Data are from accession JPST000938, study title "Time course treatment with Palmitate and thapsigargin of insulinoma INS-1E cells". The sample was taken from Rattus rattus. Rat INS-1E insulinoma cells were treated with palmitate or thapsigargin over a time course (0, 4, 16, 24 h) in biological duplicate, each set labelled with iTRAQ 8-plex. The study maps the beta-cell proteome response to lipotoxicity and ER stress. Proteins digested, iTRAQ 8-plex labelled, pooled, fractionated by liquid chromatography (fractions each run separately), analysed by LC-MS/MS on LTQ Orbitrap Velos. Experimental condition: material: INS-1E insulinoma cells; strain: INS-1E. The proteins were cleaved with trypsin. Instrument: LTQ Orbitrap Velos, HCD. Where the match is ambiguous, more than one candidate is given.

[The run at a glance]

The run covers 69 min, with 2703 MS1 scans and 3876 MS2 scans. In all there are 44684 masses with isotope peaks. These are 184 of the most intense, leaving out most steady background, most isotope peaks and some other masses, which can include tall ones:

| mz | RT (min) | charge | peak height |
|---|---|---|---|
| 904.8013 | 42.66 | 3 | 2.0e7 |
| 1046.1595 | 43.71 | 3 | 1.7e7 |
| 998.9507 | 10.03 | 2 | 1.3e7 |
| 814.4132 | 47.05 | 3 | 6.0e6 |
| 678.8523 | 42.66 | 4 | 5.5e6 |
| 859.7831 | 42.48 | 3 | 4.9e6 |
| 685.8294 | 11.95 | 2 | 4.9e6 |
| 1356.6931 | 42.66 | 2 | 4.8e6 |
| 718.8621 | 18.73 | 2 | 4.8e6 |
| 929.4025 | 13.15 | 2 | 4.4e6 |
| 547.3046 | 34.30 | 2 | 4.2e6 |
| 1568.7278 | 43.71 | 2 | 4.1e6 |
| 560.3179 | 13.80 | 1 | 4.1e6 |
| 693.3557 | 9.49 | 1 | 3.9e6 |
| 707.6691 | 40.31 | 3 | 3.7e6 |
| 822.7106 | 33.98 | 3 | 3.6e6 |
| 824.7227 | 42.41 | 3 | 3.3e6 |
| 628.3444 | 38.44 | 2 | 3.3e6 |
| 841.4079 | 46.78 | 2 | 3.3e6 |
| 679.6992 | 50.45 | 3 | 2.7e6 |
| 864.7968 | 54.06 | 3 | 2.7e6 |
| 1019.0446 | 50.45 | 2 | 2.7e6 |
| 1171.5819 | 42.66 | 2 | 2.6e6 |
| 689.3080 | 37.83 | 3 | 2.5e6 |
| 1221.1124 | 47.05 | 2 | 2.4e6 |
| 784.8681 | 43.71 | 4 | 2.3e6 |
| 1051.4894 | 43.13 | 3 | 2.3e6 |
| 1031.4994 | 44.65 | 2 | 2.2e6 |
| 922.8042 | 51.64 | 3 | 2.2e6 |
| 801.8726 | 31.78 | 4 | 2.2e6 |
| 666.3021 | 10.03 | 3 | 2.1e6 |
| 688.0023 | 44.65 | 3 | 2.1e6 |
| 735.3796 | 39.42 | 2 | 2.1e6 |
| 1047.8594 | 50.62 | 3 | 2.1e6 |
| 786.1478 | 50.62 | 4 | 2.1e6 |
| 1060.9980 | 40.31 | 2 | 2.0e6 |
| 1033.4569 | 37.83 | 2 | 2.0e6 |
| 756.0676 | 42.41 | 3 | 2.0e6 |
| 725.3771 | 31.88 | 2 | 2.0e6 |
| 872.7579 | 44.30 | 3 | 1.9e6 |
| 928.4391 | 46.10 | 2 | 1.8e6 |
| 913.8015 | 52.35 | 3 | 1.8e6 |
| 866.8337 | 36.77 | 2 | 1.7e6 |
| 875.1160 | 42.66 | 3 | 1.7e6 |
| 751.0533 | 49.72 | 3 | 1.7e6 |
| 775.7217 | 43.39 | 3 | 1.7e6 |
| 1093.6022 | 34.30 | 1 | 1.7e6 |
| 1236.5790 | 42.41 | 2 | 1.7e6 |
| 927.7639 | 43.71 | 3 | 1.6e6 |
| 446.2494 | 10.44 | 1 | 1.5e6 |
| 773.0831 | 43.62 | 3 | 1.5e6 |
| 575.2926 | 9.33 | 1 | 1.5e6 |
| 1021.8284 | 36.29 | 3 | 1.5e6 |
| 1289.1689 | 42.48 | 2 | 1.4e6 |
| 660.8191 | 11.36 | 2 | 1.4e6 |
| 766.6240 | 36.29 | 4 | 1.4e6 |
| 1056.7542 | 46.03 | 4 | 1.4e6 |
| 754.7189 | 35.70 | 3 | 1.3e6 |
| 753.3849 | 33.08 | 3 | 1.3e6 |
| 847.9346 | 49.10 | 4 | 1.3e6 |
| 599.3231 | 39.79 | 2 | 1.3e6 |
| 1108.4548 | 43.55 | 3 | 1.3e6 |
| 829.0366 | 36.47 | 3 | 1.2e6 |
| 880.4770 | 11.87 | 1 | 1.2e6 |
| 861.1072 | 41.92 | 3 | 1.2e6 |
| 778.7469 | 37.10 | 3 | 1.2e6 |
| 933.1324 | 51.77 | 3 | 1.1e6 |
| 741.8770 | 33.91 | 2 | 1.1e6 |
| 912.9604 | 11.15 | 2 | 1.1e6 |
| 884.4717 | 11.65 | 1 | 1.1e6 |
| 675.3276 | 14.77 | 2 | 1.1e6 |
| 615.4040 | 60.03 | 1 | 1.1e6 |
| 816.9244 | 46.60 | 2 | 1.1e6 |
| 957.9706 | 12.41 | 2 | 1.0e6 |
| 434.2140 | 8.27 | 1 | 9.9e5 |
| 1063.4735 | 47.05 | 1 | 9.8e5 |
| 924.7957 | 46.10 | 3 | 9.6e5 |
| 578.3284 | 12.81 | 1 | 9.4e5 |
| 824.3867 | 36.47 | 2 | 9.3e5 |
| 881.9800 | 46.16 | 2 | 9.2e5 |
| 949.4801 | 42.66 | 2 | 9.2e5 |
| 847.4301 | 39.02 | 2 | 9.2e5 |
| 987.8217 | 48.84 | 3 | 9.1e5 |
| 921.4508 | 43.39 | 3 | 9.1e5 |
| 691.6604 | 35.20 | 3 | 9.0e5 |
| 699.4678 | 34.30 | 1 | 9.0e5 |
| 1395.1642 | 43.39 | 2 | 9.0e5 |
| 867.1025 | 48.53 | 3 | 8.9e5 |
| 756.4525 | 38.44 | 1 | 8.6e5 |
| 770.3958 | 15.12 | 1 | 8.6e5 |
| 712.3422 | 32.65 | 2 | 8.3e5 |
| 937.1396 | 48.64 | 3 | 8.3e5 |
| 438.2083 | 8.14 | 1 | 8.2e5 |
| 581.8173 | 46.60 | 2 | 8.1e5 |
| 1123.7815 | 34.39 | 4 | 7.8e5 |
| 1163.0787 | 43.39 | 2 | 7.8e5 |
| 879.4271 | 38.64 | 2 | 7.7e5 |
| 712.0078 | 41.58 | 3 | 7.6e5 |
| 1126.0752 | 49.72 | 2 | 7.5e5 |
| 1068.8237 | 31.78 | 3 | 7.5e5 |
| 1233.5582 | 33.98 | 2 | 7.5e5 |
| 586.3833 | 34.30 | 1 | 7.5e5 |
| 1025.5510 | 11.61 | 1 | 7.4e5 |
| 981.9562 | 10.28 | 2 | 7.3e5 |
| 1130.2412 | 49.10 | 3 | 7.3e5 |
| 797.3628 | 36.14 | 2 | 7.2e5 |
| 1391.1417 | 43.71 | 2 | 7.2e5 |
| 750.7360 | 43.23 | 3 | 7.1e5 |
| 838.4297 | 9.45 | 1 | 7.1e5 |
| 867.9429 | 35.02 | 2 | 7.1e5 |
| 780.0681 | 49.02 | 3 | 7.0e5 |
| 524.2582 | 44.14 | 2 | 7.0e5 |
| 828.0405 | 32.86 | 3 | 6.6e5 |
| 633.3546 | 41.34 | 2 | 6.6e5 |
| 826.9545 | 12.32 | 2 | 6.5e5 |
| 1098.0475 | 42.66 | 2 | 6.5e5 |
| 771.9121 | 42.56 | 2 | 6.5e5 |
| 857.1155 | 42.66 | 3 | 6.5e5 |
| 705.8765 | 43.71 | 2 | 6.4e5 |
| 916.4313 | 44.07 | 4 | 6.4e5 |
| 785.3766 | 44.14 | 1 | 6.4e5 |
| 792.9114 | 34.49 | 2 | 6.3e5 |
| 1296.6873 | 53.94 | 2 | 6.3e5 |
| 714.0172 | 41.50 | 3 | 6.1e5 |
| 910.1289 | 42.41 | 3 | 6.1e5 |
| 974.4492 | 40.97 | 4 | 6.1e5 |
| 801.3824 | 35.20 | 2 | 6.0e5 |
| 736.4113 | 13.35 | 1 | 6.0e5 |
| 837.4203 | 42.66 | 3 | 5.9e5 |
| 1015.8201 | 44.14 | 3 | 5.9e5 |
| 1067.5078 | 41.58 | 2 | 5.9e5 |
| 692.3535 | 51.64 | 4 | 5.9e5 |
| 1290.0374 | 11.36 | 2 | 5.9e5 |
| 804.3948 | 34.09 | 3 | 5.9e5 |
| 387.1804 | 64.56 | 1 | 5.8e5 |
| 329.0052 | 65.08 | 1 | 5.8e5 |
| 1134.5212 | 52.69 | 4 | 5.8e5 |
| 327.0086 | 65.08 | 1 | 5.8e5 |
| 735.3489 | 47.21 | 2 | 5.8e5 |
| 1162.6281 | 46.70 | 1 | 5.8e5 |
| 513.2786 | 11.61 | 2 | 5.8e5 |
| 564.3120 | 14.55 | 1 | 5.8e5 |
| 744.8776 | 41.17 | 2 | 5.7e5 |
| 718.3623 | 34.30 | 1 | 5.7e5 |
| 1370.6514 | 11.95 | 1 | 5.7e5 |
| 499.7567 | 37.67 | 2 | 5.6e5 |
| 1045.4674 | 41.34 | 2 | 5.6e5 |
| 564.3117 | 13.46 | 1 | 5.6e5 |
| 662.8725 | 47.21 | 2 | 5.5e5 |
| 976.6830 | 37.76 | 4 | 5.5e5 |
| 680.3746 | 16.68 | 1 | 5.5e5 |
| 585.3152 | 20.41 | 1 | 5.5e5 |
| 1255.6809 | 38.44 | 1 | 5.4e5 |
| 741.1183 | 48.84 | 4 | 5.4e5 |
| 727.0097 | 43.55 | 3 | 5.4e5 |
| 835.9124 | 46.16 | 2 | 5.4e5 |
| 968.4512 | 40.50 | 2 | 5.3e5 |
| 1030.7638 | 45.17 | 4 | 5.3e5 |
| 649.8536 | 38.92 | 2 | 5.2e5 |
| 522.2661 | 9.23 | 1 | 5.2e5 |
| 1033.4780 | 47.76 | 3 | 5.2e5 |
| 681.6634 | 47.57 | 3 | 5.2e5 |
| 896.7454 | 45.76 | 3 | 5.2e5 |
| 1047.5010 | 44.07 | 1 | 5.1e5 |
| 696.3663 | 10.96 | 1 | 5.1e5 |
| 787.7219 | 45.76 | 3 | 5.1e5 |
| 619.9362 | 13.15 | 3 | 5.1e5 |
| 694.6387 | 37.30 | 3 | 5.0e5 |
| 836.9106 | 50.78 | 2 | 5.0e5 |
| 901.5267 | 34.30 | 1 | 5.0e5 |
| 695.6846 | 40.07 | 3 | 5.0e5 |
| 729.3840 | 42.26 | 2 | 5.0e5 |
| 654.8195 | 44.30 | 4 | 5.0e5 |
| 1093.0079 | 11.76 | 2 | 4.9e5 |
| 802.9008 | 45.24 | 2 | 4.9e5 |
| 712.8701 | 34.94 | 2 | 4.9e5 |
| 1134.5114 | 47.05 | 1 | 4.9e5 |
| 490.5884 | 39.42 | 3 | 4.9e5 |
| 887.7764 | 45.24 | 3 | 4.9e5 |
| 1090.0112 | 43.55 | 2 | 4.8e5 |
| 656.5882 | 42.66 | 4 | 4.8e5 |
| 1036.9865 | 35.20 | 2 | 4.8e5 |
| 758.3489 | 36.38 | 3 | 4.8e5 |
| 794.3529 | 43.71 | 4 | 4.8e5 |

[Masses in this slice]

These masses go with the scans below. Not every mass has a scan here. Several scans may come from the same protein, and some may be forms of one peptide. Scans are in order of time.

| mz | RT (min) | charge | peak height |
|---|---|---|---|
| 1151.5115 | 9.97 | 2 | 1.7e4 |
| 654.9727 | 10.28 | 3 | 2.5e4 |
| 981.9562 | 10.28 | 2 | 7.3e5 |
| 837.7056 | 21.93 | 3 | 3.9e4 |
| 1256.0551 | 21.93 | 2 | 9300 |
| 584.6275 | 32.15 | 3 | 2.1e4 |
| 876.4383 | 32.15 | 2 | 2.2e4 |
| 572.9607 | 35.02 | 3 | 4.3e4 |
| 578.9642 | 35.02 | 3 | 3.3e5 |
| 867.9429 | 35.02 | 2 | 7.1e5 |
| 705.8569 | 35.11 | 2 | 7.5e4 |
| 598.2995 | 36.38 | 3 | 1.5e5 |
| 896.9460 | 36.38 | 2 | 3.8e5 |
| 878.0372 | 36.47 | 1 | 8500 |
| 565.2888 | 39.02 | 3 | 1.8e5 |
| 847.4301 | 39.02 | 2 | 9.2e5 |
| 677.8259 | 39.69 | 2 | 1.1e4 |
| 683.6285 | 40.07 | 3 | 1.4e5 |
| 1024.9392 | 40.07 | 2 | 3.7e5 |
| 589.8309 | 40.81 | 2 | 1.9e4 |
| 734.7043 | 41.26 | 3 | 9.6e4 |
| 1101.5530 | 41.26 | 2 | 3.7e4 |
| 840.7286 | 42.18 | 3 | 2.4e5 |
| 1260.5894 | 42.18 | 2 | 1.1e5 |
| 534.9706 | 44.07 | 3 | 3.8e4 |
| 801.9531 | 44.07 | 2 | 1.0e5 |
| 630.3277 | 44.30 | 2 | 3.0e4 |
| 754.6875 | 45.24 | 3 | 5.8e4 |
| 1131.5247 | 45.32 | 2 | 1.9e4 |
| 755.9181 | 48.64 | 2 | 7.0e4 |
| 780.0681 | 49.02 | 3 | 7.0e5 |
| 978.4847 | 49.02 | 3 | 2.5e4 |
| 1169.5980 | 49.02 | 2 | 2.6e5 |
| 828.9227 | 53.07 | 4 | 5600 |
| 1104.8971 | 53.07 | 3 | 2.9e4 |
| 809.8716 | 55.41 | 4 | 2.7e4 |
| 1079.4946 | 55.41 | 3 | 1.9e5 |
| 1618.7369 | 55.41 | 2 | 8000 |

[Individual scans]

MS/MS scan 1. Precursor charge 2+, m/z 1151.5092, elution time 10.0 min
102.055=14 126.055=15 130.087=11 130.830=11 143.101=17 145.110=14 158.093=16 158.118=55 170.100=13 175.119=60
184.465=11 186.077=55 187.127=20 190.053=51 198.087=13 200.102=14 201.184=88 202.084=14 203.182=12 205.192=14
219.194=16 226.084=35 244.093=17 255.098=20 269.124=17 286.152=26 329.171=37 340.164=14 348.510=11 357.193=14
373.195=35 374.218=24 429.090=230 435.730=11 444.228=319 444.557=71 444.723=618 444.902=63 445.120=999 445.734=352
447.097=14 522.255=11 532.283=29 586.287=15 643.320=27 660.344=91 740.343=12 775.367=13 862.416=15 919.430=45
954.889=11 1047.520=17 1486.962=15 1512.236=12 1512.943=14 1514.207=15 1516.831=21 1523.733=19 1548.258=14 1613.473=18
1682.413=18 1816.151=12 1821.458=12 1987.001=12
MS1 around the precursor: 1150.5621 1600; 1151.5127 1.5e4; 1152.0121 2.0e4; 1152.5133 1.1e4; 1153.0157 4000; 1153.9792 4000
Annotation: 660.344 (y6), 175.119 (y1), 190.053 (b1), 919.430 (y9), 532.283 (y5), 643.320 (y6-NH3), 286.152 (y2-NH3), 374.218 (y3), 255.098 (b2-CH4SO), 158.093 (y1-NH3), 862.416 (y8), 357.193 (y3-NH3), 102.055 (E immonium), 775.367 (y7)
Top hit: (ac)-M(ox)ENSDSNDK(itraq8)GSDQSAAQR - 0.90
Protein: RING-type E3 ubiquitin transferase (Rlim, F7EY25, Rattus norvegicus)

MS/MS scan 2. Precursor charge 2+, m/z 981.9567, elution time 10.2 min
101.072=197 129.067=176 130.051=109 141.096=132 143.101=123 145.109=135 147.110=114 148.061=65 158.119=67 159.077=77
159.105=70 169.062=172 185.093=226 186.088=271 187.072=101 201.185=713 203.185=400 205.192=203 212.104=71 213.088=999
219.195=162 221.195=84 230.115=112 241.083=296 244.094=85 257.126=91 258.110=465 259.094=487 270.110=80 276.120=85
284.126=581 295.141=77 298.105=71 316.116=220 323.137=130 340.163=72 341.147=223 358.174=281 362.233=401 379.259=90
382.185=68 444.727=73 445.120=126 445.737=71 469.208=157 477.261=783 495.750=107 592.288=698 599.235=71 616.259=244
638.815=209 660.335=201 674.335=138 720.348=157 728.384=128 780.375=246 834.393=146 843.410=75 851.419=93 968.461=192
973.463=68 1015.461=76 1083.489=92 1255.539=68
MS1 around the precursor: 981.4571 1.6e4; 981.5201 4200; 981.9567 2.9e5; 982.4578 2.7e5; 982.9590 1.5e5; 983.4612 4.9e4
Annotation: 477.261 (b2), 592.288 (b3), 284.126 (int. APD), 259.094 (y2-NH3), 258.110 (y2-H2O), 362.233 (b1), 358.174 (int. QTGA), 780.375 (b12(2+)), 616.259 (y6), 341.147 (int. GAPD), 316.116 (y3-NH3), 638.815 (b9(2+)), 101.072 (Q immonium), 720.348 (b4), 469.208 (int. PDAGQ), 834.393 (b5), 674.335 (b10(2+)), 230.115 (int. TGA), 130.051 (y1-H2O), 257.126 (int. AGQ), 244.094 (int. DAG), 276.120 (y2), 599.235 (y6-NH3), 212.104 (int. TGA-H2O), 148.061 (y1)
Top hit: (itraq8)-GDDQNRQTGAPDAGQE - 0.99
Protein: T-complex protein 1 subunit gamma (Cct3, Q6P502, Rattus norvegicus)

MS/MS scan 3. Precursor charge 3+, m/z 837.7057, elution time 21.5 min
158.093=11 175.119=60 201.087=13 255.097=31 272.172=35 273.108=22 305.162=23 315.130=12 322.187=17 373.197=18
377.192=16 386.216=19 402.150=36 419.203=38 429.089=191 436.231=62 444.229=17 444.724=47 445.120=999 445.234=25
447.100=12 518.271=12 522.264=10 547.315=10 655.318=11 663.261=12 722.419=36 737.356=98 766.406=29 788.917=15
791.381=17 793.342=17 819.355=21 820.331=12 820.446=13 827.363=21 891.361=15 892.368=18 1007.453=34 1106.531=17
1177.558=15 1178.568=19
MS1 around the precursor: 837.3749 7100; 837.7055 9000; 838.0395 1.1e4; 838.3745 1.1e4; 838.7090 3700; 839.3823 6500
Annotation: 175.119 (y1), 272.172 (y2), 1007.453 (b6), 827.363 (y8-CH4SO), 386.216 (y3), 1178.568 (b8 M+1), 1106.531 (b7), 791.381 (b4), 891.361 (y8), 1177.558 (b8), 158.093 (y1-NH3), 655.318 (y6-CH4SO), 547.315 (b2)
Top hit: (itraq8)-NQEDSEVAPSC(cam)VGDM(ox)ADNPR - 0.90
Protein: Septin-9 (Septin9, A6HL12, Rattus norvegicus)

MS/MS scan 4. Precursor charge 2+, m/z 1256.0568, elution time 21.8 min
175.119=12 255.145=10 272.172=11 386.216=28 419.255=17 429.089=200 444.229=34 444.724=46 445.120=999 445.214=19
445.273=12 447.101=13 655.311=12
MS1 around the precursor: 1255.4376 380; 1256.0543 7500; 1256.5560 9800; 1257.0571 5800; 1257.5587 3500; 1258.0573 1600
Same neutral mass as scan 3, in a different charge state and at about the same time. The peaks in common include scan 3's y1, y2 and y3.
Annotation: 386.216 (y3), 419.255 (b1), 175.119 (y1), 655.311 (y6-CH4SO), 272.172 (y2), 255.145 (y2-NH3)
Top hit: (itraq8)-NQEDSEVAPSC(cam)VGDM(ox)ADNPR - 0.60
Protein: Septin-9 (Septin9, A6HL12, Rattus norvegicus), if the peptide is right

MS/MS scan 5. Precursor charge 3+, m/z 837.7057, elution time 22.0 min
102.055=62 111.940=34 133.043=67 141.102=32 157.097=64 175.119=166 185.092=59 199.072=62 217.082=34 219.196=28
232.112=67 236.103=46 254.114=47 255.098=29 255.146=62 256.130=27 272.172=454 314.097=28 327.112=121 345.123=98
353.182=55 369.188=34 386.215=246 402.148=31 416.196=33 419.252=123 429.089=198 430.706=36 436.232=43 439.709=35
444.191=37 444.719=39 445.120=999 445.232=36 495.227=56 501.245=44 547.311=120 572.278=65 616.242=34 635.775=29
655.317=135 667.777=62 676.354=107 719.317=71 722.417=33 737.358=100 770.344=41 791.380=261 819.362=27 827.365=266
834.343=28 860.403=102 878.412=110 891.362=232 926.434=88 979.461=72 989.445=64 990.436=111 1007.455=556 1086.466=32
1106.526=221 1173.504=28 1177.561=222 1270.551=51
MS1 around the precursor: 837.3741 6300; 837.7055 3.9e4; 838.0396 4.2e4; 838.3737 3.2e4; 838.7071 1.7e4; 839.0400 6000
The same precursor as scan 3. Recurring here: that scan's b4, b6, b7, b8, y1, y2, y3 and y8.
Annotation: 1007.455 (b6), 272.172 (y2), 827.365 (y8-CH4SO), 791.380 (b4), 386.215 (y3), 891.362 (y8), 1177.561 (b8), 1106.526 (b7), 175.119 (y1), 655.317 (y6-CH4SO), 419.252 (b1), 327.112 (int. PSC(cam)-H2O), 547.311 (b2), 990.436 (y9), 878.412 (b5), 676.354 (b3), 860.403 (b5-H2O), 345.123 (int. PSC(cam)), 926.434 (y9-CH4SO), 979.461 (a6), 719.317 (y6), 133.043 (C(cam) immonium), 572.278 (y5), 157.097 (int. VG), 989.445 (b6-H2O), 199.072 (int. SE-H2O), 255.146 (y2-NH3), 102.055 (E immonium), 667.777 (y12(2+)), 185.092 (int. PS), 1270.551 (y12-CH4SO), 501.245 (y4), 770.344 (y7-CH4SO), 444.191 (int. PSC(cam)V), 369.188 (y3-NH3), 217.082 (int. SE), 616.242 (int. PSC(cam)VGD), 1086.466 (y10-CH4SO), 635.775 (y12-CH4SO(2+)), 834.343 (y7), 1173.504 (y11-CH4SO), 256.130 (int. APS)
Top hit: (itraq8)-NQEDSEVAPSC(cam)VGDM(ox)ADNPR - 0.99
Protein: Septin-9 (Septin9, A6HL12, Rattus norvegicus)

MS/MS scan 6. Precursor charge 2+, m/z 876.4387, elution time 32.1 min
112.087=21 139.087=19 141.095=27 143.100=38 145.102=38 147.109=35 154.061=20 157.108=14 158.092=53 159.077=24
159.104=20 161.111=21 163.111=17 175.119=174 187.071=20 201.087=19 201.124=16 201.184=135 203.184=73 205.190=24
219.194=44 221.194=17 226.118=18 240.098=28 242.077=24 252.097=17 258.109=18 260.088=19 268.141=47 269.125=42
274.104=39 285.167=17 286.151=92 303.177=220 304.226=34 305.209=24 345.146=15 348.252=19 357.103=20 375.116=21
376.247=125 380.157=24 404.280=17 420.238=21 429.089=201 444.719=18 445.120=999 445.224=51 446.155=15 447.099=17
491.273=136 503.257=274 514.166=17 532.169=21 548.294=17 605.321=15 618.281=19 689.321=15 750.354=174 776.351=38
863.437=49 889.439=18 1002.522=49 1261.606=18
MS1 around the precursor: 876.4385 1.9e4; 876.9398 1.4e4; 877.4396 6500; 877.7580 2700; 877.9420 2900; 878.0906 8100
Annotation: 503.257 (y4), 303.177 (y2), 175.119 (y1), 750.354 (b5), 491.273 (b2), 376.247 (b1), 286.151 (y2-NH3), 158.092 (y1-NH3), 445.224 (y8(2+)), 863.437 (b6), 1002.522 (y9), 274.104 (int. SAD), 776.351 (y7), 305.209 (tag ion), 380.157 (y7-NH3(2+)), 242.077 (int. DGS-H2O), 375.116 (int. DGSD), 112.087 (R-NH3 immonium), 348.252 (a1), 618.281 (y5), 260.088 (int. DGS), 1261.606 (y12), 889.439 (y8), 258.109 (int. ADA), 548.294 (b3), 285.167 (y2-H2O), 689.321 (y6), 345.146 (int. SADA), 157.108 (y1-H2O)
Top hit: (itraq8)-ADGSDLISADAEQR - 0.99
Protein: PEX5-related protein (Pex5l, Q925N3, Rattus norvegicus)

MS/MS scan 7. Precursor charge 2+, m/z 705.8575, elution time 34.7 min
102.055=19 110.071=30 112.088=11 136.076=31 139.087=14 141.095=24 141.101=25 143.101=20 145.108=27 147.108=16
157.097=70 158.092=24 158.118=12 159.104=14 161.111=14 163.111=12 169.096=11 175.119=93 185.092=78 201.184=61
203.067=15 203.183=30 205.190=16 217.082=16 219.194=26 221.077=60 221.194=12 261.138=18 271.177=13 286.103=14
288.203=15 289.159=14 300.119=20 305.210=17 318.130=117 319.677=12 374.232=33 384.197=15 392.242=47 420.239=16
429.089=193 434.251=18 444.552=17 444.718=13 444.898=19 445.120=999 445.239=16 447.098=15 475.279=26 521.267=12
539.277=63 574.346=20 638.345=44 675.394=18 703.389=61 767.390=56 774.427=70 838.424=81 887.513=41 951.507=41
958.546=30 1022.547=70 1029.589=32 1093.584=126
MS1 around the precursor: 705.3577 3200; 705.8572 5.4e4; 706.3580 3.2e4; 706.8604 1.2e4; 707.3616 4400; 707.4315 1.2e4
Annotation: 1093.584 (b8), 318.130 (y3), 838.424 (b5), 1022.547 (b7), 774.427 (b5-CH4SO), 539.277 (b2), 703.389 (b4-CH4SO), 221.077 (y2), 767.390 (b4), 392.242 (b1), 638.345 (b3), 887.513 (b6-CH4SO), 951.507 (b6), 1029.589 (b8-CH4SO), 958.546 (b7-CH4SO), 475.279 (b2-CH4SO), 300.119 (y3-H2O), 574.346 (b3-CH4SO), 102.055 (E immonium), 305.210 (tag ion), 203.067 (y2-H2O), 521.267 (b2-H2O)
Top hit: (itraq8)-SM(ox)VEALAAPSD - 0.99
Protein: Antigen peptide transporter 1 (Tap1, P36370, Rattus norvegicus)

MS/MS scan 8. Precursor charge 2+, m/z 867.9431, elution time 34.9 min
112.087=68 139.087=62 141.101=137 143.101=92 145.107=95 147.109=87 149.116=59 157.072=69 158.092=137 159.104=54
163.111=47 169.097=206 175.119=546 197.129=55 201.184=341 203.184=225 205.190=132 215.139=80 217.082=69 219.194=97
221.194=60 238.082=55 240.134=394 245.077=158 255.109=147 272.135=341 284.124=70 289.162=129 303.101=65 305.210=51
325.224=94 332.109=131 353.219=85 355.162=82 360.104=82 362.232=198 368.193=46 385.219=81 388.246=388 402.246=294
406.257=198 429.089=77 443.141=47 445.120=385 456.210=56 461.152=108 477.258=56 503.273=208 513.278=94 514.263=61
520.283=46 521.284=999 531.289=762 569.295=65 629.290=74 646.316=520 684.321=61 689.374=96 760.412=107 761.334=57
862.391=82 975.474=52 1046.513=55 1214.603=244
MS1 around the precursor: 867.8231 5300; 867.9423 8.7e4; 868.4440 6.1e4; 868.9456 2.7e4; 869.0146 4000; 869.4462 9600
Annotation: 521.284 (b2), 531.289 (y4), 175.119 (y1), 646.316 (y5), 240.134 (int. PAA), 272.135 (y2-NH3), 402.246 (y3), 1214.603 (y11), 503.273 (b2-H2O), 169.097 (int. PA), 406.257 (b1), 245.077 (int. DE), 141.101 (int. PA-CO), 158.092 (y1-NH3), 332.109 (int. TDD), 289.162 (y2), 461.152 (int. TDDE), 760.412 (b5), 689.374 (b4), 513.278 (y4-H2O), 353.219 (int. PAAL), 862.391 (y7), 360.104 (int. DDE), 355.162 (int. DPAA), 385.219 (y3-NH3), 215.139 (int. LT), 629.290 (y5-NH3), 284.124 (int. DPA), 217.082 (int. TD), 112.087 (R-NH3 immonium), 569.295 (int. PAALTD), 514.263 (y4-NH3), 761.334 (y6), 197.129 (int. LT-H2O), 1046.513 (y9), 975.474 (y8), 305.210 (tag ion)
Top hit: (itraq8)-TDPAALTDDEINR - 0.99
Protein: C-1-tetrahydrofolate synthase, cytoplasmic (Mthfd1, P27653, Rattus norvegicus)

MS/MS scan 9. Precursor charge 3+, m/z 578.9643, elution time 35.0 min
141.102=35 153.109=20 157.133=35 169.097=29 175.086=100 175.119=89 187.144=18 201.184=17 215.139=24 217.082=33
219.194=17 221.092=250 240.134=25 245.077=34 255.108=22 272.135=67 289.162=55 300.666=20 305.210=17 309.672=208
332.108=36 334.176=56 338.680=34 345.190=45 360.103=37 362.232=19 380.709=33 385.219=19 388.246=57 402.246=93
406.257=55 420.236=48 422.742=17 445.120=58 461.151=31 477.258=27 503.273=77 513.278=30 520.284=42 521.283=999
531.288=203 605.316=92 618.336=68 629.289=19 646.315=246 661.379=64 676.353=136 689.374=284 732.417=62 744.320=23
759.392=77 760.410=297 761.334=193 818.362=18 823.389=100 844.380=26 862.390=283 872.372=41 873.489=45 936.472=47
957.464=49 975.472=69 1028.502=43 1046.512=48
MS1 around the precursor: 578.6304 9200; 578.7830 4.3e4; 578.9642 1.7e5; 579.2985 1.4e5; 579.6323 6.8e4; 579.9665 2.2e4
The same neutral mass as scan 8, in a different charge state and at about the same time. Recurring here: scan 8's y2, y3, y4, y5, y6, y7, y8 and y9.
Annotation: 521.283 (b2), 760.410 (b5), 689.374 (b4), 862.390 (y7), 646.315 (y5), 531.288 (y4), 761.334 (y6), 402.246 (y3), 175.119 (y1), 503.273 (b2-H2O), 975.472 (y8), 618.336 (b3), 272.135 (y2-NH3), 661.379 (a4), 732.417 (a5), 289.162 (y2), 406.257 (b1), 957.464 (y8-H2O), 1046.512 (y9), 873.489 (b6), 1028.502 (y9-H2O), 360.103 (int. DDE), 332.108 (int. TDD), 141.102 (int. PA-CO), 245.077 (int. DE), 217.082 (int. TD), 461.151 (int. TDDE), 513.278 (y4-H2O), 169.097 (int. PA), 844.380 (y7-H2O), 240.134 (int. PAA), 215.139 (int. LT), 744.320 (y6-NH3), 385.219 (y3-NH3), 629.289 (y5-NH3), 187.144 (int. LT-CO), 305.210 (tag ion)
Top hit: (itraq8)-TDPAALTDDEINR - 0.99
Protein: C-1-tetrahydrofolate synthase, cytoplasmic (Mthfd1, P27653, Rattus norvegicus)

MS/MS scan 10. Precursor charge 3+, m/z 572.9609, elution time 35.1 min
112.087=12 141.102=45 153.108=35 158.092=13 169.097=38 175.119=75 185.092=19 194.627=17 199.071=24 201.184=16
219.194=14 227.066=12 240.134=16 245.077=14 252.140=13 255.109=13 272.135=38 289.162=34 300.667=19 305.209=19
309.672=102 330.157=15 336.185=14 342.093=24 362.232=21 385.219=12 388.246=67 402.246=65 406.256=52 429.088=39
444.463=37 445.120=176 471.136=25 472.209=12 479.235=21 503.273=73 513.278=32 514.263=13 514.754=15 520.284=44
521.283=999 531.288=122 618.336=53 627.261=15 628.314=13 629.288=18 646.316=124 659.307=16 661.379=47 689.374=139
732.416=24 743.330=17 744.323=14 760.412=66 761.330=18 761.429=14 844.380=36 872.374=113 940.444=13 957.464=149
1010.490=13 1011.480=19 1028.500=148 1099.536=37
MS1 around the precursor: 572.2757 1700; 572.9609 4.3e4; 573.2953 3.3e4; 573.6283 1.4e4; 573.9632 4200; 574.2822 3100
Relative to scan 9, this peptide measures about 18.01 Da lighter. Shared peaks include that scan's b3, b4, b5, y1, y2, y3, y4 and y5. Moved by the same mass: that scan's y7 to 844.380, y8 to 957.464, y9 to 1028.500.
Annotation: 521.283 (b2), 957.464 (y8), 1028.500 (y9), 689.374 (b4), 646.316 (y5), 531.288 (y4), 175.119 (y1), 503.273 (b2-H2O), 760.412 (b5), 402.246 (y3), 618.336 (b3), 406.256 (b1), 661.379 (a4), 141.102 (int. PA-CO), 272.135 (y2-NH3), 169.097 (int. PA), 1099.536 (y10), 844.380 (y7), 289.162 (y2), 513.278 (y4-H2O), 199.071 (int. T(-h2o)D), 732.416 (a5), 479.235 (y8(2+)), 305.209 (tag ion), 1011.480 (y9-NH3), 629.288 (y5-NH3), 743.330 (y6-H2O), 240.134 (int. PAA), 514.754 (y9(2+)), 245.077 (int. DE), 744.323 (y6-H2O M+1), 158.092 (y1-NH3), 940.444 (y8-NH3), 1010.490 (y9-H2O), 514.263 (y4-NH3), 472.209 (int. DEIN), 227.066 (int. DE-H2O), 385.219 (y3-NH3), 112.087 (R-NH3 immonium)
Top hit: (itraq8)-TDPAALT(-h2o)DDEINR - 0.75 / (itraq8)-TDPAALTD(-h2o)DEINR - 0.10
Too few site-determining ions to place the modification firmly.
Protein: C-1-tetrahydrofolate synthase, cytoplasmic (Mthfd1, P27653, Rattus norvegicus)

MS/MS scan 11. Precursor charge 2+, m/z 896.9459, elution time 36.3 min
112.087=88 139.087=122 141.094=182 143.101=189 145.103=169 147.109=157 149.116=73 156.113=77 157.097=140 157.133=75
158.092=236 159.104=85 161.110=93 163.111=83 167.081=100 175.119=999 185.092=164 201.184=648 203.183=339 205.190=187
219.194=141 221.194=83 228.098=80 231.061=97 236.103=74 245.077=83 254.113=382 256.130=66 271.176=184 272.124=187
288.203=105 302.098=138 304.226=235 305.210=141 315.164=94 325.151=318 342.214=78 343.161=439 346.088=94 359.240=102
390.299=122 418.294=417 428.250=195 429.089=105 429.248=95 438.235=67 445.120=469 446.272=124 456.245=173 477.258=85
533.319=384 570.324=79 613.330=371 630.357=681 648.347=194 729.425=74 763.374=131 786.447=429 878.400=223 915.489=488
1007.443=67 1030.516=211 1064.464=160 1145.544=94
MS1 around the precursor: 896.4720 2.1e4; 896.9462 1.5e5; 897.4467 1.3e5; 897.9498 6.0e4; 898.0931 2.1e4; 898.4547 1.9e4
Annotation: 175.119 (y1), 630.357 (y6), 915.489 (y9), 343.161 (int. PSSA), 786.447 (y8), 418.294 (b1), 533.319 (b2), 254.113 (int. PSS-H2O), 613.330 (y6-NH3), 158.092 (y1-NH3), 878.400 (b5), 1030.516 (y10), 648.347 (b3), 272.124 (int. PSS), 271.176 (y2-NH3), 456.245 (int. PSSAL), 185.092 (int. PS), 1064.464 (b7), 305.210 (tag ion), 157.097 (int. GV), 302.098 (int. DEG), 763.374 (b4), 446.272 (y4), 390.299 (a1), 288.203 (y2), 359.240 (y3), 167.081 (int. PS-H2O), 231.061 (int. DD), 429.248 (y4-NH3), 1145.544 (y11), 346.088 (int. DDD), 112.087 (R-NH3 immonium), 245.077 (int. DE), 342.214 (y3-NH3), 729.425 (y7), 1007.443 (b6)
Top hit: (itraq8)-LDDDDEGVPSSALR - 0.99
Protein: Cyclin-dependent kinase 5 (Cdk5, Q03114, Rattus norvegicus)

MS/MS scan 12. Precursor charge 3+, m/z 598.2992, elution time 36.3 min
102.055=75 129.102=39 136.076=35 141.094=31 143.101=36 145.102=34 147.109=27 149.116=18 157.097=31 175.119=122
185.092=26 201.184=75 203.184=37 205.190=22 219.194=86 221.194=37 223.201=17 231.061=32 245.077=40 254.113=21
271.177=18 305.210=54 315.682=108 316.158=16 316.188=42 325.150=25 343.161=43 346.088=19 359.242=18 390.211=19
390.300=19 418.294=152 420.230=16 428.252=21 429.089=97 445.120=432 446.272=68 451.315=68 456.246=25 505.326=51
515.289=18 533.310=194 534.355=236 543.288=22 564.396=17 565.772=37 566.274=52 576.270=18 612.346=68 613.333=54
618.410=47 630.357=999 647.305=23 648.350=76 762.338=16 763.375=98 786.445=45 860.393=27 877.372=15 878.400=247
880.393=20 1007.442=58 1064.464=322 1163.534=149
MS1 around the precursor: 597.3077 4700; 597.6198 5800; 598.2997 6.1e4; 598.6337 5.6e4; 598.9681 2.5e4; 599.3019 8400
Same neutral mass as scan 11, at another charge and at about the same time. Shared peaks include scan 11's b5, b6, b7, y1, y3, y4, y6 and y8.
Annotation: 630.357 (y6), 1064.464 (b7), 878.400 (b5), 418.294 (b1), 1163.534 (b8), 175.119 (y1), 315.682 (y6(2+)), 763.375 (b4), 648.350 (b3), 102.055 (E immonium), 446.272 (y4), 612.346 (y6-H2O), 1007.442 (b6), 613.333 (y6-NH3), 305.210 (tag ion), 505.326 (a2), 786.445 (y8), 343.161 (int. PSSA), 316.188 (y6(2+) M+1), 245.077 (int. DE), 129.102 (int. GV-CO), 231.061 (int. DD), 157.097 (int. GV), 860.393 (b5-H2O), 185.092 (int. PS), 456.246 (int. PSSAL), 390.300 (a1), 346.088 (int. DDD), 359.242 (y3), 271.177 (y2-NH3), 515.289 (y5-H2O)
Top hit: (itraq8)-LDDDDEGVPSSALR - 0.99
Protein: Cyclin-dependent kinase 5 (Cdk5, Q03114, Rattus norvegicus)

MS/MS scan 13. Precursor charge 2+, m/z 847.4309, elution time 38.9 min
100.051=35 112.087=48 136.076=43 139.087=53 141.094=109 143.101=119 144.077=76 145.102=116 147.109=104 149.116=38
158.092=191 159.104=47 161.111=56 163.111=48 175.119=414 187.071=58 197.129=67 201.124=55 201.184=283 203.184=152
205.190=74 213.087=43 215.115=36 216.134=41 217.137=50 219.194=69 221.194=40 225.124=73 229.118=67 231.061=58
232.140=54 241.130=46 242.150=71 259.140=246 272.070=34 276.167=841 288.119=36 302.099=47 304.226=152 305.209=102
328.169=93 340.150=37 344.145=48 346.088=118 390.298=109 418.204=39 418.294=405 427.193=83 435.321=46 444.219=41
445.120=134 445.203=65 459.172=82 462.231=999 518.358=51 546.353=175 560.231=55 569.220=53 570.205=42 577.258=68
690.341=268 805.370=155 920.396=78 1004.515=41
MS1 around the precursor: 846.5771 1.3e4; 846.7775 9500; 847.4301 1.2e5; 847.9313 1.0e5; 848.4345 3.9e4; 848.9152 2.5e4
Annotation: 462.231 (y4), 276.167 (y2), 175.119 (y1), 418.294 (b1), 690.341 (y6), 259.140 (y2-NH3), 158.092 (y1-NH3), 546.353 (b2), 805.370 (y7), 346.088 (int. DDD), 390.298 (a1), 305.209 (tag ion), 459.172 (int. LDDD), 920.396 (y8), 242.150 (int. QL), 577.258 (y5), 229.118 (int. LD), 445.203 (y4-NH3), 231.061 (int. DD), 187.071 (int. GE), 560.231 (y5-NH3), 201.124 (int. LD-CO), 518.358 (a2), 344.145 (int. LDD), 112.087 (R-NH3 immonium), 302.099 (int. DGE), 444.219 (y4-H2O), 1004.515 (b6), 288.119 (int. GET)
Top hit: (itraq8)-LQLDDDIDGETR - 0.99
Protein: Sorting nexin-30 (Snx30, A0A0G2JUF2, Rattus norvegicus)

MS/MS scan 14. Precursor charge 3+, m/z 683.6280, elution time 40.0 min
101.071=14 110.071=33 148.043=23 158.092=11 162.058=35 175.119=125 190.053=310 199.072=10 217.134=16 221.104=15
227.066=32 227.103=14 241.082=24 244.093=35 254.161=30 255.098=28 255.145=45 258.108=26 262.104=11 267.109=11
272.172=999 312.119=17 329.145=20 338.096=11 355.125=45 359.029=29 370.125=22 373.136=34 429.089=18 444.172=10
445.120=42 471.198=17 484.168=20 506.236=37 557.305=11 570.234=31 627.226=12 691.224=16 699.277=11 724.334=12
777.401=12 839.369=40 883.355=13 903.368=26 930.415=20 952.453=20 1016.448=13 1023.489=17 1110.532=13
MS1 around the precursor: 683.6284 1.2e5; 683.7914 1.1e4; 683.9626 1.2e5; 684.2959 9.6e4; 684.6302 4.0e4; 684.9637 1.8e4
Annotation: 272.172 (y2), 190.053 (b1), 175.119 (y1), 255.145 (y2-NH3), 355.125 (int. EDQ-H2O), 162.058 (a1), 244.093 (int. DQ), 373.136 (int. EDQ), 110.071 (H immonium), 254.161 (y2-H2O), 255.098 (b2-CH4SO), 258.108 (int. QE), 370.125 (b3-CH4SO), 329.145 (int. QEA), 930.415 (y16(2+)), 471.198 (int. GFEH), 691.224 (b5), 101.071 (Q immonium), 1110.532 (y10-CH4SO), 627.226 (b5-CH4SO), 777.401 (y7-CH4SO), 267.109 (int. EH), 158.092 (y1-NH3), 557.305 (y5), 444.172 (int. DQEA)
Top hit: (ac)-M(ox)EDQEALGFEHM(ox)GLDPR - 0.90
Protein: Probable ATP-dependent RNA helicase DDX56 (Ddx56, A0A0G2K0E0, Rattus norvegicus)

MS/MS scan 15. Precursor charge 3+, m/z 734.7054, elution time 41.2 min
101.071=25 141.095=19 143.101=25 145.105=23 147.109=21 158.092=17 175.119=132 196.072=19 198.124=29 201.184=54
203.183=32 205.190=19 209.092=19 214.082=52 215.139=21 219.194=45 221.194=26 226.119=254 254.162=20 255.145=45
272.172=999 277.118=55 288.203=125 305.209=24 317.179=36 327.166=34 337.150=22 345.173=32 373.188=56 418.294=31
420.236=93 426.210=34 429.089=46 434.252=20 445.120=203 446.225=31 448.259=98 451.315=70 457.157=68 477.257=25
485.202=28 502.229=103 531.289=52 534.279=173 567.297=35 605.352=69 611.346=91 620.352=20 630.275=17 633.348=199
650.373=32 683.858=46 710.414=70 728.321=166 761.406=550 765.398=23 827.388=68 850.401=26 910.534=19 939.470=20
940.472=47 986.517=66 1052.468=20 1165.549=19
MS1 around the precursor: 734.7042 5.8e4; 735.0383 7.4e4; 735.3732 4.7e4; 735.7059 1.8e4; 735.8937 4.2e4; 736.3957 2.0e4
Annotation: 272.172 (y2), 761.406 (b5), 226.119 (int. QP), 633.348 (b4), 534.279 (b3), 728.321 (y6), 175.119 (y1), 502.229 (y4), 420.236 (b1), 605.352 (a4), 457.157 (int. PEDD), 827.388 (y7), 986.517 (b7), 373.188 (int. PQF), 277.118 (int. FE), 940.472 (y8), 255.145 (y2-NH3), 198.124 (int. QP-CO), 485.202 (y4-NH3), 101.071 (Q immonium), 477.257 (b2), 305.209 (tag ion), 254.162 (y2-H2O), 158.092 (y1-NH3)
Top hit: (itraq8)-DGGVQPQFEIVPEDDPR - 0.99
Protein: Transforming growth factor beta regulator 1 (Tbrg1, Q5PQK8, Rattus norvegicus)

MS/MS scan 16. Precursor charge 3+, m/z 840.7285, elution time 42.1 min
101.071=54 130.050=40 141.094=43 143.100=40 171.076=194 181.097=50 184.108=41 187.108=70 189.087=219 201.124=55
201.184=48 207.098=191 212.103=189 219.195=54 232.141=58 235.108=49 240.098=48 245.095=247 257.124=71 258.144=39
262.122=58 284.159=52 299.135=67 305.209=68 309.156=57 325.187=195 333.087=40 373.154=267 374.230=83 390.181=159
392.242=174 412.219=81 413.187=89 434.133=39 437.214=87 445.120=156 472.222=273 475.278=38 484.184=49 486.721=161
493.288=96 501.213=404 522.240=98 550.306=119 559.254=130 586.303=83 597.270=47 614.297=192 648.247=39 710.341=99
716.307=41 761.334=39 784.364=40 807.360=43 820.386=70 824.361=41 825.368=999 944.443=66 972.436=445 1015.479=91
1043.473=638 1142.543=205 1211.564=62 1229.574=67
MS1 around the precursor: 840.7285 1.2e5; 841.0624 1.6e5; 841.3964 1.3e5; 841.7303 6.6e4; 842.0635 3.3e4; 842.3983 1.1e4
Annotation: 825.368 (b5), 1043.473 (b7), 972.436 (b6), 501.213 (int. PM(ox)QQ), 472.222 (int. PNLM(ox)), 373.154 (int. PM(ox)Q), 245.095 (int. M(ox)P), 189.087 (y2-H2O), 1142.543 (b8), 325.187 (int. PNL), 614.297 (int. PM(ox)QQI), 207.098 (y2), 212.103 (int. PN), 392.242 (b1), 550.306 (b3), 710.341 (b4), 493.288 (b2), 1015.479 (a7), 412.219 (int. SPNL), 257.124 (int. QQ), 820.386 (y7), 187.108 (int. VS), 305.209 (tag ion), 1229.574 (b9), 299.135 (int. SPN), 944.443 (a6), 1211.564 (b9-H2O), 201.124 (int. IS), 101.071 (Q immonium), 284.159 (int. VSP), 807.360 (b5-H2O), 716.307 (int. PNLM(ox)PM(ox)), 184.108 (int. PN-CO), 333.087 (int. GC(cam)D), 434.133 (int. TGC(cam)D), 258.144 (int. AVS), 475.278 (b2-H2O)
Top hit: (itraq8)-STGC(cam)DFAVSPNLM(ox)PM(ox)QQIST - 0.99
Protein: Succinyl-CoA:3-ketoacid coenzyme A transferase 1, mitochondrial (Oxct1, B2GV06, Rattus norvegicus)

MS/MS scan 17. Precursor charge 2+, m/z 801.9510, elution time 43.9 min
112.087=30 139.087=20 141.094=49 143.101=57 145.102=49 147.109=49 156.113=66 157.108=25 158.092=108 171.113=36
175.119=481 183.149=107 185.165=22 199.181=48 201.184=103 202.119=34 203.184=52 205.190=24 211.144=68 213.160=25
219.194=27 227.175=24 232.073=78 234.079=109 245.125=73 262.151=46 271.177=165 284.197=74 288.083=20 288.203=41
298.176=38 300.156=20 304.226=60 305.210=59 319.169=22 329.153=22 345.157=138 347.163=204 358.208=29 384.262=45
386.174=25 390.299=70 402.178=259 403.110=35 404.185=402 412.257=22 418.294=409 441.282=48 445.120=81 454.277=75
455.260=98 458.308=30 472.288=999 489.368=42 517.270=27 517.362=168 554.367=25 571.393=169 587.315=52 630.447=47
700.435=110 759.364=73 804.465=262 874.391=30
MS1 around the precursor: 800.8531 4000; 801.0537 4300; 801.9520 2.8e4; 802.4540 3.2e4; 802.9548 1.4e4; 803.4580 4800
Annotation: 472.288 (y4), 175.119 (y1), 418.294 (b1), 517.362 (b2), 158.092 (y1-NH3), 183.149 (int. PL-CO), 455.260 (y4-NH3), 454.277 (y4-H2O), 245.125 (y2-NH3), 759.364 (y7), 390.299 (a1), 211.144 (int. PL), 305.210 (tag ion), 587.315 (y5), 630.447 (b3), 262.151 (y2), 489.368 (a2), 298.176 (int. PLS), 403.110 (int. N(deam)GDD), 874.391 (y8), 112.087 (R-NH3 immonium), 358.208 (y3-NH3), 157.108 (y1-H2O), 213.160 (int. VI), 185.165 (int. VI-CO), 288.083 (int. N(deam)GD)
Top hit: (itraq8)-LVIVN(deam)GDDPLSR - 0.98
Protein: DNA-directed RNA polymerase subunit (Polr2a, D4A5A6, Rattus norvegicus)

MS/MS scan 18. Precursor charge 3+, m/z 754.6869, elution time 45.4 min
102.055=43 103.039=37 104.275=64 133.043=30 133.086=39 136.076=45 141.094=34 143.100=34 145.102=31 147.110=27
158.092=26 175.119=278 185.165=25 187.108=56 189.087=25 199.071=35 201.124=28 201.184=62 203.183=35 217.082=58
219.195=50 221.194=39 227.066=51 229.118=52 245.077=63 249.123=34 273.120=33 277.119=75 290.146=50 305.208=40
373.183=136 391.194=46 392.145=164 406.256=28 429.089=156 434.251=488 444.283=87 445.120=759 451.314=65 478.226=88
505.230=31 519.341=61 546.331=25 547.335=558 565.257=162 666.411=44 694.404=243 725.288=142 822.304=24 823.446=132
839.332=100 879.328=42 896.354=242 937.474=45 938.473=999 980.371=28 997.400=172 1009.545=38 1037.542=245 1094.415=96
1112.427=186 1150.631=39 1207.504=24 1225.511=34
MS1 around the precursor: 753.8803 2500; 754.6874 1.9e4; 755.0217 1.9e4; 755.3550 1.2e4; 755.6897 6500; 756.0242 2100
Annotation: 938.473 (b5), 547.335 (b2), 434.251 (b1), 175.119 (y1), 1037.542 (b6), 694.404 (b3), 896.354 (y8), 1112.427 (y10), 997.400 (y9), 392.145 (int. FED), 565.257 (y5), 725.288 (y6), 373.183 (y3-H2O), 823.446 (b4), 839.332 (y7), 1094.415 (y10-H2O), 478.226 (y4), 277.119 (int. FE), 245.077 (int. ED), 519.341 (a2), 217.082 (int. DT), 229.118 (int. ID), 227.066 (int. ED-H2O), 290.146 (y2), 391.194 (y3), 666.411 (a3), 102.055 (E immonium), 879.328 (y8-NH3), 305.208 (tag ion), 1150.631 (b7), 1009.545 (a6), 199.071 (int. DT-H2O), 1225.511 (y11), 249.123 (int. FE-CO), 273.120 (y2-NH3), 505.230 (int. IFED), 133.043 (C(cam) immonium), 980.371 (y9-NH3), 201.124 (int. ID-CO), 406.256 (a1), 158.092 (y1-NH3), 189.087 (int. ST), 1207.504 (y11-H2O), 822.304 (y7-NH3)
Top hit: (itraq8)-EIFEDVIDTGNC(cam)SSTDR - 0.99
Protein: Cellular inhibitor of PP2A (Cip2a, D3ZF50, Rattus norvegicus)

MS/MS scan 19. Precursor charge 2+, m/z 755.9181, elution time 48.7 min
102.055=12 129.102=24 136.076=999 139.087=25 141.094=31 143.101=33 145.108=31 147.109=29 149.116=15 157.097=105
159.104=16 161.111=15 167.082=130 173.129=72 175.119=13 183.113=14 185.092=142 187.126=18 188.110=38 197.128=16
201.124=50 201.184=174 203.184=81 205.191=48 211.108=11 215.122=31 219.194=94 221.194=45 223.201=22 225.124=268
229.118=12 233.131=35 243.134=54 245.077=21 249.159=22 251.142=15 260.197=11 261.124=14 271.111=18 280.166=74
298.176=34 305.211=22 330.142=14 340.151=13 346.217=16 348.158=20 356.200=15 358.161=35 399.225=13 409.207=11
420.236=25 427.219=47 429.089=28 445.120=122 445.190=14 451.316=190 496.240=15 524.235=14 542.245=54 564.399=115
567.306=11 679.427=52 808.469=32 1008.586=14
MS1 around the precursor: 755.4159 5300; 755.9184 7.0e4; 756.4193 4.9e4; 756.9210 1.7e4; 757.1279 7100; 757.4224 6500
Annotation: 136.076 (Y immonium), 225.124 (b2-H2O), 451.316 (y1), 185.092 (int. PS), 167.082 (int. PS-H2O), 564.399 (y2), 157.097 (int. PS-CO), 280.166 (int. PSL-H2O), 173.129 (int. SL-CO), 243.134 (b2), 542.245 (int. PSLED), 679.427 (y3), 201.124 (int. SL), 427.219 (int. PSLE), 358.161 (int. LED), 233.131 (int. YP-CO), 298.176 (int. PSL), 808.469 (y4), 305.211 (tag ion), 245.077 (int. ED), 348.158 (int. YPS), 183.113 (int. SL-H2O), 330.142 (int. YPS-H2O), 445.190 (int. SLED), 261.124 (int. YP), 1008.586 (y6), 340.151 (int. LED-H2O), 102.055 (a1), 229.118 (int. DL)
Top hit: (ac)-SLYPSLEDLK(itraq8) - 0.99
Protein: Syntenin-1 (Sdcbp, Q9JI92, Rattus norvegicus)

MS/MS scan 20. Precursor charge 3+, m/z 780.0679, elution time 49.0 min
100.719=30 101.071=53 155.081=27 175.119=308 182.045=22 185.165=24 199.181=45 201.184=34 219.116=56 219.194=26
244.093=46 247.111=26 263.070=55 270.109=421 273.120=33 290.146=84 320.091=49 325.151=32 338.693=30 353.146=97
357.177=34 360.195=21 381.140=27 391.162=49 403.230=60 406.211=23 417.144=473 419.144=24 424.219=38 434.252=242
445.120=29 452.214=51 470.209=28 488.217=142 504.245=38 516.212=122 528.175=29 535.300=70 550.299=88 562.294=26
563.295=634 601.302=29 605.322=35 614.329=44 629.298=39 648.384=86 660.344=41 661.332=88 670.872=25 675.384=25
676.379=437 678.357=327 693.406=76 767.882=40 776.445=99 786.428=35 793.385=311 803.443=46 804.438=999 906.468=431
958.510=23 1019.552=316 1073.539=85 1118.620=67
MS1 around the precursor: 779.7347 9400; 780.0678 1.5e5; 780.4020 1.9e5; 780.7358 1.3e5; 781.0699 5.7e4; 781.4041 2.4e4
Annotation: 804.438 (b4), 563.295 (b2), 417.144 (int. PGDM(ox)), 676.379 (b3), 906.468 (y7), 270.109 (int. PGD), 678.357 (y5), 1019.552 (y8), 793.385 (y6), 175.119 (y1), 434.252 (b1), 516.212 (int. PGDM(ox)V), 776.445 (a4), 550.299 (y4), 661.332 (y5-NH3), 648.384 (a3), 1073.539 (b7), 290.146 (y2), 535.300 (a2), 1118.620 (y9), 403.230 (y3), 219.116 (int. M(ox)V-CO), 263.070 (int. DM(ox)), 101.071 (Q immonium), 320.091 (int. GDM(ox)), 391.162 (int. DQF), 244.093 (int. DQ), 660.344 (y5-H2O), 767.882 (y13(2+)), 629.298 (int. PGDM(ox)VI), 504.245 (int. IDQF), 786.428 (b4-H2O), 357.177 (int. IDQ), 273.120 (y2-NH3), 155.081 (int. PG), 247.111 (int. M(ox)V), 958.510 (b6), 360.195 (int. M(ox)VI)
Top hit: (itraq8)-EEIQPGDM(ox)VIIDQFIDR - 0.99
Protein: S-methyl-5'-thioadenosine phosphorylase (Mtap, A0A0G2K583, Rattus norvegicus)

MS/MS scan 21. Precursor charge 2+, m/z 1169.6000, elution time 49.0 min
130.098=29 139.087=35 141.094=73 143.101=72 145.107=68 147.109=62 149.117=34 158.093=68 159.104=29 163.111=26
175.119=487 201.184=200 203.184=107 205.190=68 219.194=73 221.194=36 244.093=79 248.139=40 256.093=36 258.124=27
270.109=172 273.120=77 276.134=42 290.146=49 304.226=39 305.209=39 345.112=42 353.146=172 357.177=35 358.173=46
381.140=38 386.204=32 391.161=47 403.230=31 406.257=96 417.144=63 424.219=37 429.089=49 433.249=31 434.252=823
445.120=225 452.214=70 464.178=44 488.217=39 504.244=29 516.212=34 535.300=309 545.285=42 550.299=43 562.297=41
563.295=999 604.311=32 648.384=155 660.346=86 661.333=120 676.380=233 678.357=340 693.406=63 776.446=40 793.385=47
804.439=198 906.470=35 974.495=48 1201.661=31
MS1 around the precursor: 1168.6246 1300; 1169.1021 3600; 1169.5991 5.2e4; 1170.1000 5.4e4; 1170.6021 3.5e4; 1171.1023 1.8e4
Same neutral mass as scan 20, in a different charge state and at about the same time. The peaks in common include scan 20's b4, y1, y2, y3, y4, y5, y6 and y7.
Annotation: 563.295 (b2), 434.252 (b1), 175.119 (y1), 678.357 (y5), 535.300 (a2), 676.380 (b3), 804.439 (b4), 270.109 (int. PGD), 648.384 (a3), 661.333 (y5-NH3), 406.257 (a1), 660.346 (y5-H2O), 244.093 (int. DQ), 273.120 (y2-NH3), 158.093 (y1-NH3), 417.144 (int. PGDM(ox)), 290.146 (y2), 391.161 (int. DQF), 793.385 (y6), 550.299 (y4), 545.285 (b2-H2O), 276.134 (int. QF), 248.139 (int. QF-CO), 776.446 (a4), 305.209 (tag ion), 357.177 (int. IDQ), 906.470 (y7), 516.212 (int. PGDM(ox)V), 386.204 (y3-NH3), 403.230 (y3), 1201.661 (y10-CH4SO), 504.244 (int. IDQF)
Top hit: (itraq8)-EEIQPGDM(ox)VIIDQFIDR - 0.99
Protein: S-methyl-5'-thioadenosine phosphorylase (Mtap, A0A0G2K583, Rattus norvegicus)

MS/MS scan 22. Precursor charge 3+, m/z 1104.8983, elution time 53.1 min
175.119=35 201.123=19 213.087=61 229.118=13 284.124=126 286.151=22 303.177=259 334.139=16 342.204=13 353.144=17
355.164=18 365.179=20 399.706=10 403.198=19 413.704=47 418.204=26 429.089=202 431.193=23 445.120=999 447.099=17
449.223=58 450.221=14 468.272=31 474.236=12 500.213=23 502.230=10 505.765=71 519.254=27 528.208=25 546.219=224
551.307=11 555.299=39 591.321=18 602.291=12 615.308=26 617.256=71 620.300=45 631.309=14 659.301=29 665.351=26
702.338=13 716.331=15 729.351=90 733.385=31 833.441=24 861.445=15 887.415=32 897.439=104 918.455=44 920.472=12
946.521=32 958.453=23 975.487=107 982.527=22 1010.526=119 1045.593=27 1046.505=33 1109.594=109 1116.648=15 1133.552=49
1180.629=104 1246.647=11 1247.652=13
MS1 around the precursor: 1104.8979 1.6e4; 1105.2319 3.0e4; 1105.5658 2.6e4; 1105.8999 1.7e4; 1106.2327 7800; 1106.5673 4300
Annotation: 303.177 (y2), 546.219 (int. PDAFD), 284.124 (int. APD), 1010.526 (b6), 1109.594 (b7), 975.487 (y9), 897.439 (b5), 1180.629 (b8), 729.351 (b3), 1133.552 (y11), 620.300 (y5), 918.455 (y8), 175.119 (y1), 1046.505 (y10), 946.521 (b6-CH4SO), 468.272 (b1), 733.385 (y6), 659.301 (int. PDAFDI), 519.254 (y4), 1045.593 (b7-CH4SO), 665.351 (b3-CH4SO), 615.308 (b2), 418.204 (y3), 833.441 (b5-CH4SO), 958.453 (y9-NH3), 431.193 (int. PDAF), 982.527 (a6), 286.151 (y2-NH3), 355.164 (int. APDA), 334.139 (int. DAF), 861.445 (y7), 1116.648 (b8-CH4SO), 342.204 (int. DII), 1247.652 (y12 M+1), 602.291 (y5-H2O), 551.307 (b2-CH4SO), 1246.647 (y12), 502.230 (y4-NH3)
Top hit: (itraq8)-YM(ox)NPAIVAPDAFDIIDLSAGGQLTTDQR - 0.99
Protein: IQ motif containing GTPase activating protein 1 (Iqgap1, A0A8I6AJK7, Rattus norvegicus)

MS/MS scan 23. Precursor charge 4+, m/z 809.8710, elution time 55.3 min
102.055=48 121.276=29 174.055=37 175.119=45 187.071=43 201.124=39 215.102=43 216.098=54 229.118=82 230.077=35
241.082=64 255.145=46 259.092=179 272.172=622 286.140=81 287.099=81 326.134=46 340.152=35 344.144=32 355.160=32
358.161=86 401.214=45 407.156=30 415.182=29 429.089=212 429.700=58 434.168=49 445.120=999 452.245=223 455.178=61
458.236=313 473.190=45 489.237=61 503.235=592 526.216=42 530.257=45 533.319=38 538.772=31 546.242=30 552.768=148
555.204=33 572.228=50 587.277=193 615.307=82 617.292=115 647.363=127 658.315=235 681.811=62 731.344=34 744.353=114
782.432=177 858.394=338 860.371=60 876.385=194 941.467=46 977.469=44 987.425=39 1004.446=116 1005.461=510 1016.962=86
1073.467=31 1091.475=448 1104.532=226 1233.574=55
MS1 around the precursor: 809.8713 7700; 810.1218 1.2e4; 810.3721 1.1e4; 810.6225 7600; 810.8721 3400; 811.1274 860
Annotation: 272.172 (y2), 1005.461 (b5), 1091.475 (y9), 858.394 (b4), 458.236 (y4), 658.315 (y6), 1104.532 (b6), 452.245 (b1), 876.385 (y7), 587.277 (y5), 259.092 (int. EE), 1004.446 (y8), 744.353 (b3), 358.161 (int. VEE), 229.118 (int. VE), 615.307 (b2), 287.099 (int. DNG), 286.140 (int. VDA), 241.082 (int. EE-H2O), 1233.574 (b7), 216.098 (int. SQ), 434.168 (int. SQW(diox)), 102.055 (E immonium), 255.145 (y2-NH3), 326.134 (int. EVD-H2O), 941.467 (b5-CH4SO), 473.190 (int. EEVD), 175.119 (y1), 401.214 (y3), 977.469 (a5), 215.102 (int. VD), 187.071 (int. DA), 201.124 (int. IS), 230.077 (int. DN), 340.152 (int. VEE-H2O), 344.144 (int. EVD), 1073.467 (y9-H2O), 546.242 (y9(2+)), 407.156 (int. YEN), 415.182 (int. EVDA)
Top hit: (itraq8)-M(ox)YENFVEEVDAVDNGISQW(diox)AEGEPR - 0.90
Protein: MYG1 exonuclease (Myg1, Q641W2, Rattus norvegicus)

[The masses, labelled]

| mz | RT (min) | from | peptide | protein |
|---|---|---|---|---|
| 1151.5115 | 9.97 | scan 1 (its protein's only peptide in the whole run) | (ac)-M(ox)ENSDSNDK(itraq8)GSDQSAAQR | Rlim (rests on one peptide) |
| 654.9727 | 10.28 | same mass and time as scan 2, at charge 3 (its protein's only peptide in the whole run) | (itraq8)-GDDQNRQTGAPDAGQE | Cct3 (rests on one peptide) |
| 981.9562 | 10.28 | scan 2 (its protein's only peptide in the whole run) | (itraq8)-GDDQNRQTGAPDAGQE | Cct3 (rests on one peptide) |
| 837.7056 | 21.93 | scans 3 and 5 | (itraq8)-NQEDSEVAPSC(cam)VGDM(ox)ADNPR | Septin9 |
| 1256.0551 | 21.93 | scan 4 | (itraq8)-NQEDSEVAPSC(cam)VGDM(ox)ADNPR (uncertain) | Septin9, if the peptide is right |
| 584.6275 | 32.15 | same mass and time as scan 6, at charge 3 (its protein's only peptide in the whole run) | (itraq8)-ADGSDLISADAEQR | Pex5l (rests on one peptide) |
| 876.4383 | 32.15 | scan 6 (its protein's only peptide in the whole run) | (itraq8)-ADGSDLISADAEQR | Pex5l (rests on one peptide) |
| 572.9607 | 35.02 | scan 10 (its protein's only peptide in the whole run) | (itraq8)-TDPAALT(-h2o)DDEINR (site uncertain) | Mthfd1 (rests on one peptide) |
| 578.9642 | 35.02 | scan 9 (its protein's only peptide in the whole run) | (itraq8)-TDPAALTDDEINR | Mthfd1 (rests on one peptide) |
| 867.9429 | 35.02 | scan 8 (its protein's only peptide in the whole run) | (itraq8)-TDPAALTDDEINR | Mthfd1 (rests on one peptide) |
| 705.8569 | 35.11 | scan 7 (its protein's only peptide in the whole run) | (itraq8)-SM(ox)VEALAAPSD | Tap1 (rests on one peptide) |
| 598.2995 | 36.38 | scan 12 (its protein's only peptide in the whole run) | (itraq8)-LDDDDEGVPSSALR | Cdk5 (rests on one peptide) |
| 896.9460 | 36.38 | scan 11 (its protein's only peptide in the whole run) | (itraq8)-LDDDDEGVPSSALR | Cdk5 (rests on one peptide) |
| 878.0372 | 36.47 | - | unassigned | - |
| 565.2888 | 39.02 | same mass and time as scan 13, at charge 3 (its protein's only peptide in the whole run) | (itraq8)-LQLDDDIDGETR | Snx30 (rests on one peptide) |
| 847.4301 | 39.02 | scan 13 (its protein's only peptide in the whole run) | (itraq8)-LQLDDDIDGETR | Snx30 (rests on one peptide) |
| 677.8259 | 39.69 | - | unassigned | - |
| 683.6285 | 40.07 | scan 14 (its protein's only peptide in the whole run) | (ac)-M(ox)EDQEALGFEHM(ox)GLDPR | Ddx56 (rests on one peptide) |
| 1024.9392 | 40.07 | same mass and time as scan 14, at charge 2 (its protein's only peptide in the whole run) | (ac)-M(ox)EDQEALGFEHM(ox)GLDPR | Ddx56 (rests on one peptide) |
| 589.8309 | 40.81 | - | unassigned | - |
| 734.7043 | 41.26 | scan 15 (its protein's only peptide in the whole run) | (itraq8)-DGGVQPQFEIVPEDDPR | Tbrg1 (rests on one peptide) |
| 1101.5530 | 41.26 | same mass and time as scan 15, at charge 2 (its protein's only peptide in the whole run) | (itraq8)-DGGVQPQFEIVPEDDPR | Tbrg1 (rests on one peptide) |
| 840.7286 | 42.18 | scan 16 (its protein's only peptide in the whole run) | (itraq8)-STGC(cam)DFAVSPNLM(ox)PM(ox)QQIST | Oxct1 (rests on one peptide) |
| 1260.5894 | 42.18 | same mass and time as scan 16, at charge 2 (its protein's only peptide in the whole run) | (itraq8)-STGC(cam)DFAVSPNLM(ox)PM(ox)QQIST | Oxct1 (rests on one peptide) |
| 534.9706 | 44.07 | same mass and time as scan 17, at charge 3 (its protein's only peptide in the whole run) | (itraq8)-LVIVN(deam)GDDPLSR | Polr2a (rests on one peptide) |
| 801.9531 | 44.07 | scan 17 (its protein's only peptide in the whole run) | (itraq8)-LVIVN(deam)GDDPLSR | Polr2a (rests on one peptide) |
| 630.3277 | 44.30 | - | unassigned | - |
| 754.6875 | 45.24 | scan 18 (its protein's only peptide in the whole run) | (itraq8)-EIFEDVIDTGNC(cam)SSTDR | Cip2a (rests on one peptide) |
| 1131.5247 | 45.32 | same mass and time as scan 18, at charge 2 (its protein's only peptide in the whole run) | (itraq8)-EIFEDVIDTGNC(cam)SSTDR | Cip2a (rests on one peptide) |
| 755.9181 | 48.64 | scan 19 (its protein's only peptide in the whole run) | (ac)-SLYPSLEDLK(itraq8) | Sdcbp (rests on one peptide) |
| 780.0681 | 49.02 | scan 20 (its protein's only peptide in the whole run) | (itraq8)-EEIQPGDM(ox)VIIDQFIDR | Mtap (rests on one peptide) |
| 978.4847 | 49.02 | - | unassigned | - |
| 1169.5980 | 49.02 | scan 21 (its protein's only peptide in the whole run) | (itraq8)-EEIQPGDM(ox)VIIDQFIDR | Mtap (rests on one peptide) |
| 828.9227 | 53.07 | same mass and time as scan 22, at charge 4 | (itraq8)-YM(ox)NPAIVAPDAFDIIDLSAGGQLTTDQR | Iqgap1 |
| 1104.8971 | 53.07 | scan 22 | (itraq8)-YM(ox)NPAIVAPDAFDIIDLSAGGQLTTDQR | Iqgap1 |
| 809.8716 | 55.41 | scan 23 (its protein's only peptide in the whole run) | (itraq8)-M(ox)YENFVEEVDAVDNGISQW(diox)AEGEPR | Myg1 (rests on one peptide) |
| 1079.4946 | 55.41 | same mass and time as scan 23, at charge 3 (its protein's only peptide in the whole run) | (itraq8)-M(ox)YENFVEEVDAVDNGISQW(diox)AEGEPR | Myg1 (rests on one peptide) |
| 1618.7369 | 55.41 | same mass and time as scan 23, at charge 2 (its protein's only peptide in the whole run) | (itraq8)-M(ox)YENFVEEVDAVDNGISQW(diox)AEGEPR | Myg1 (rests on one peptide) |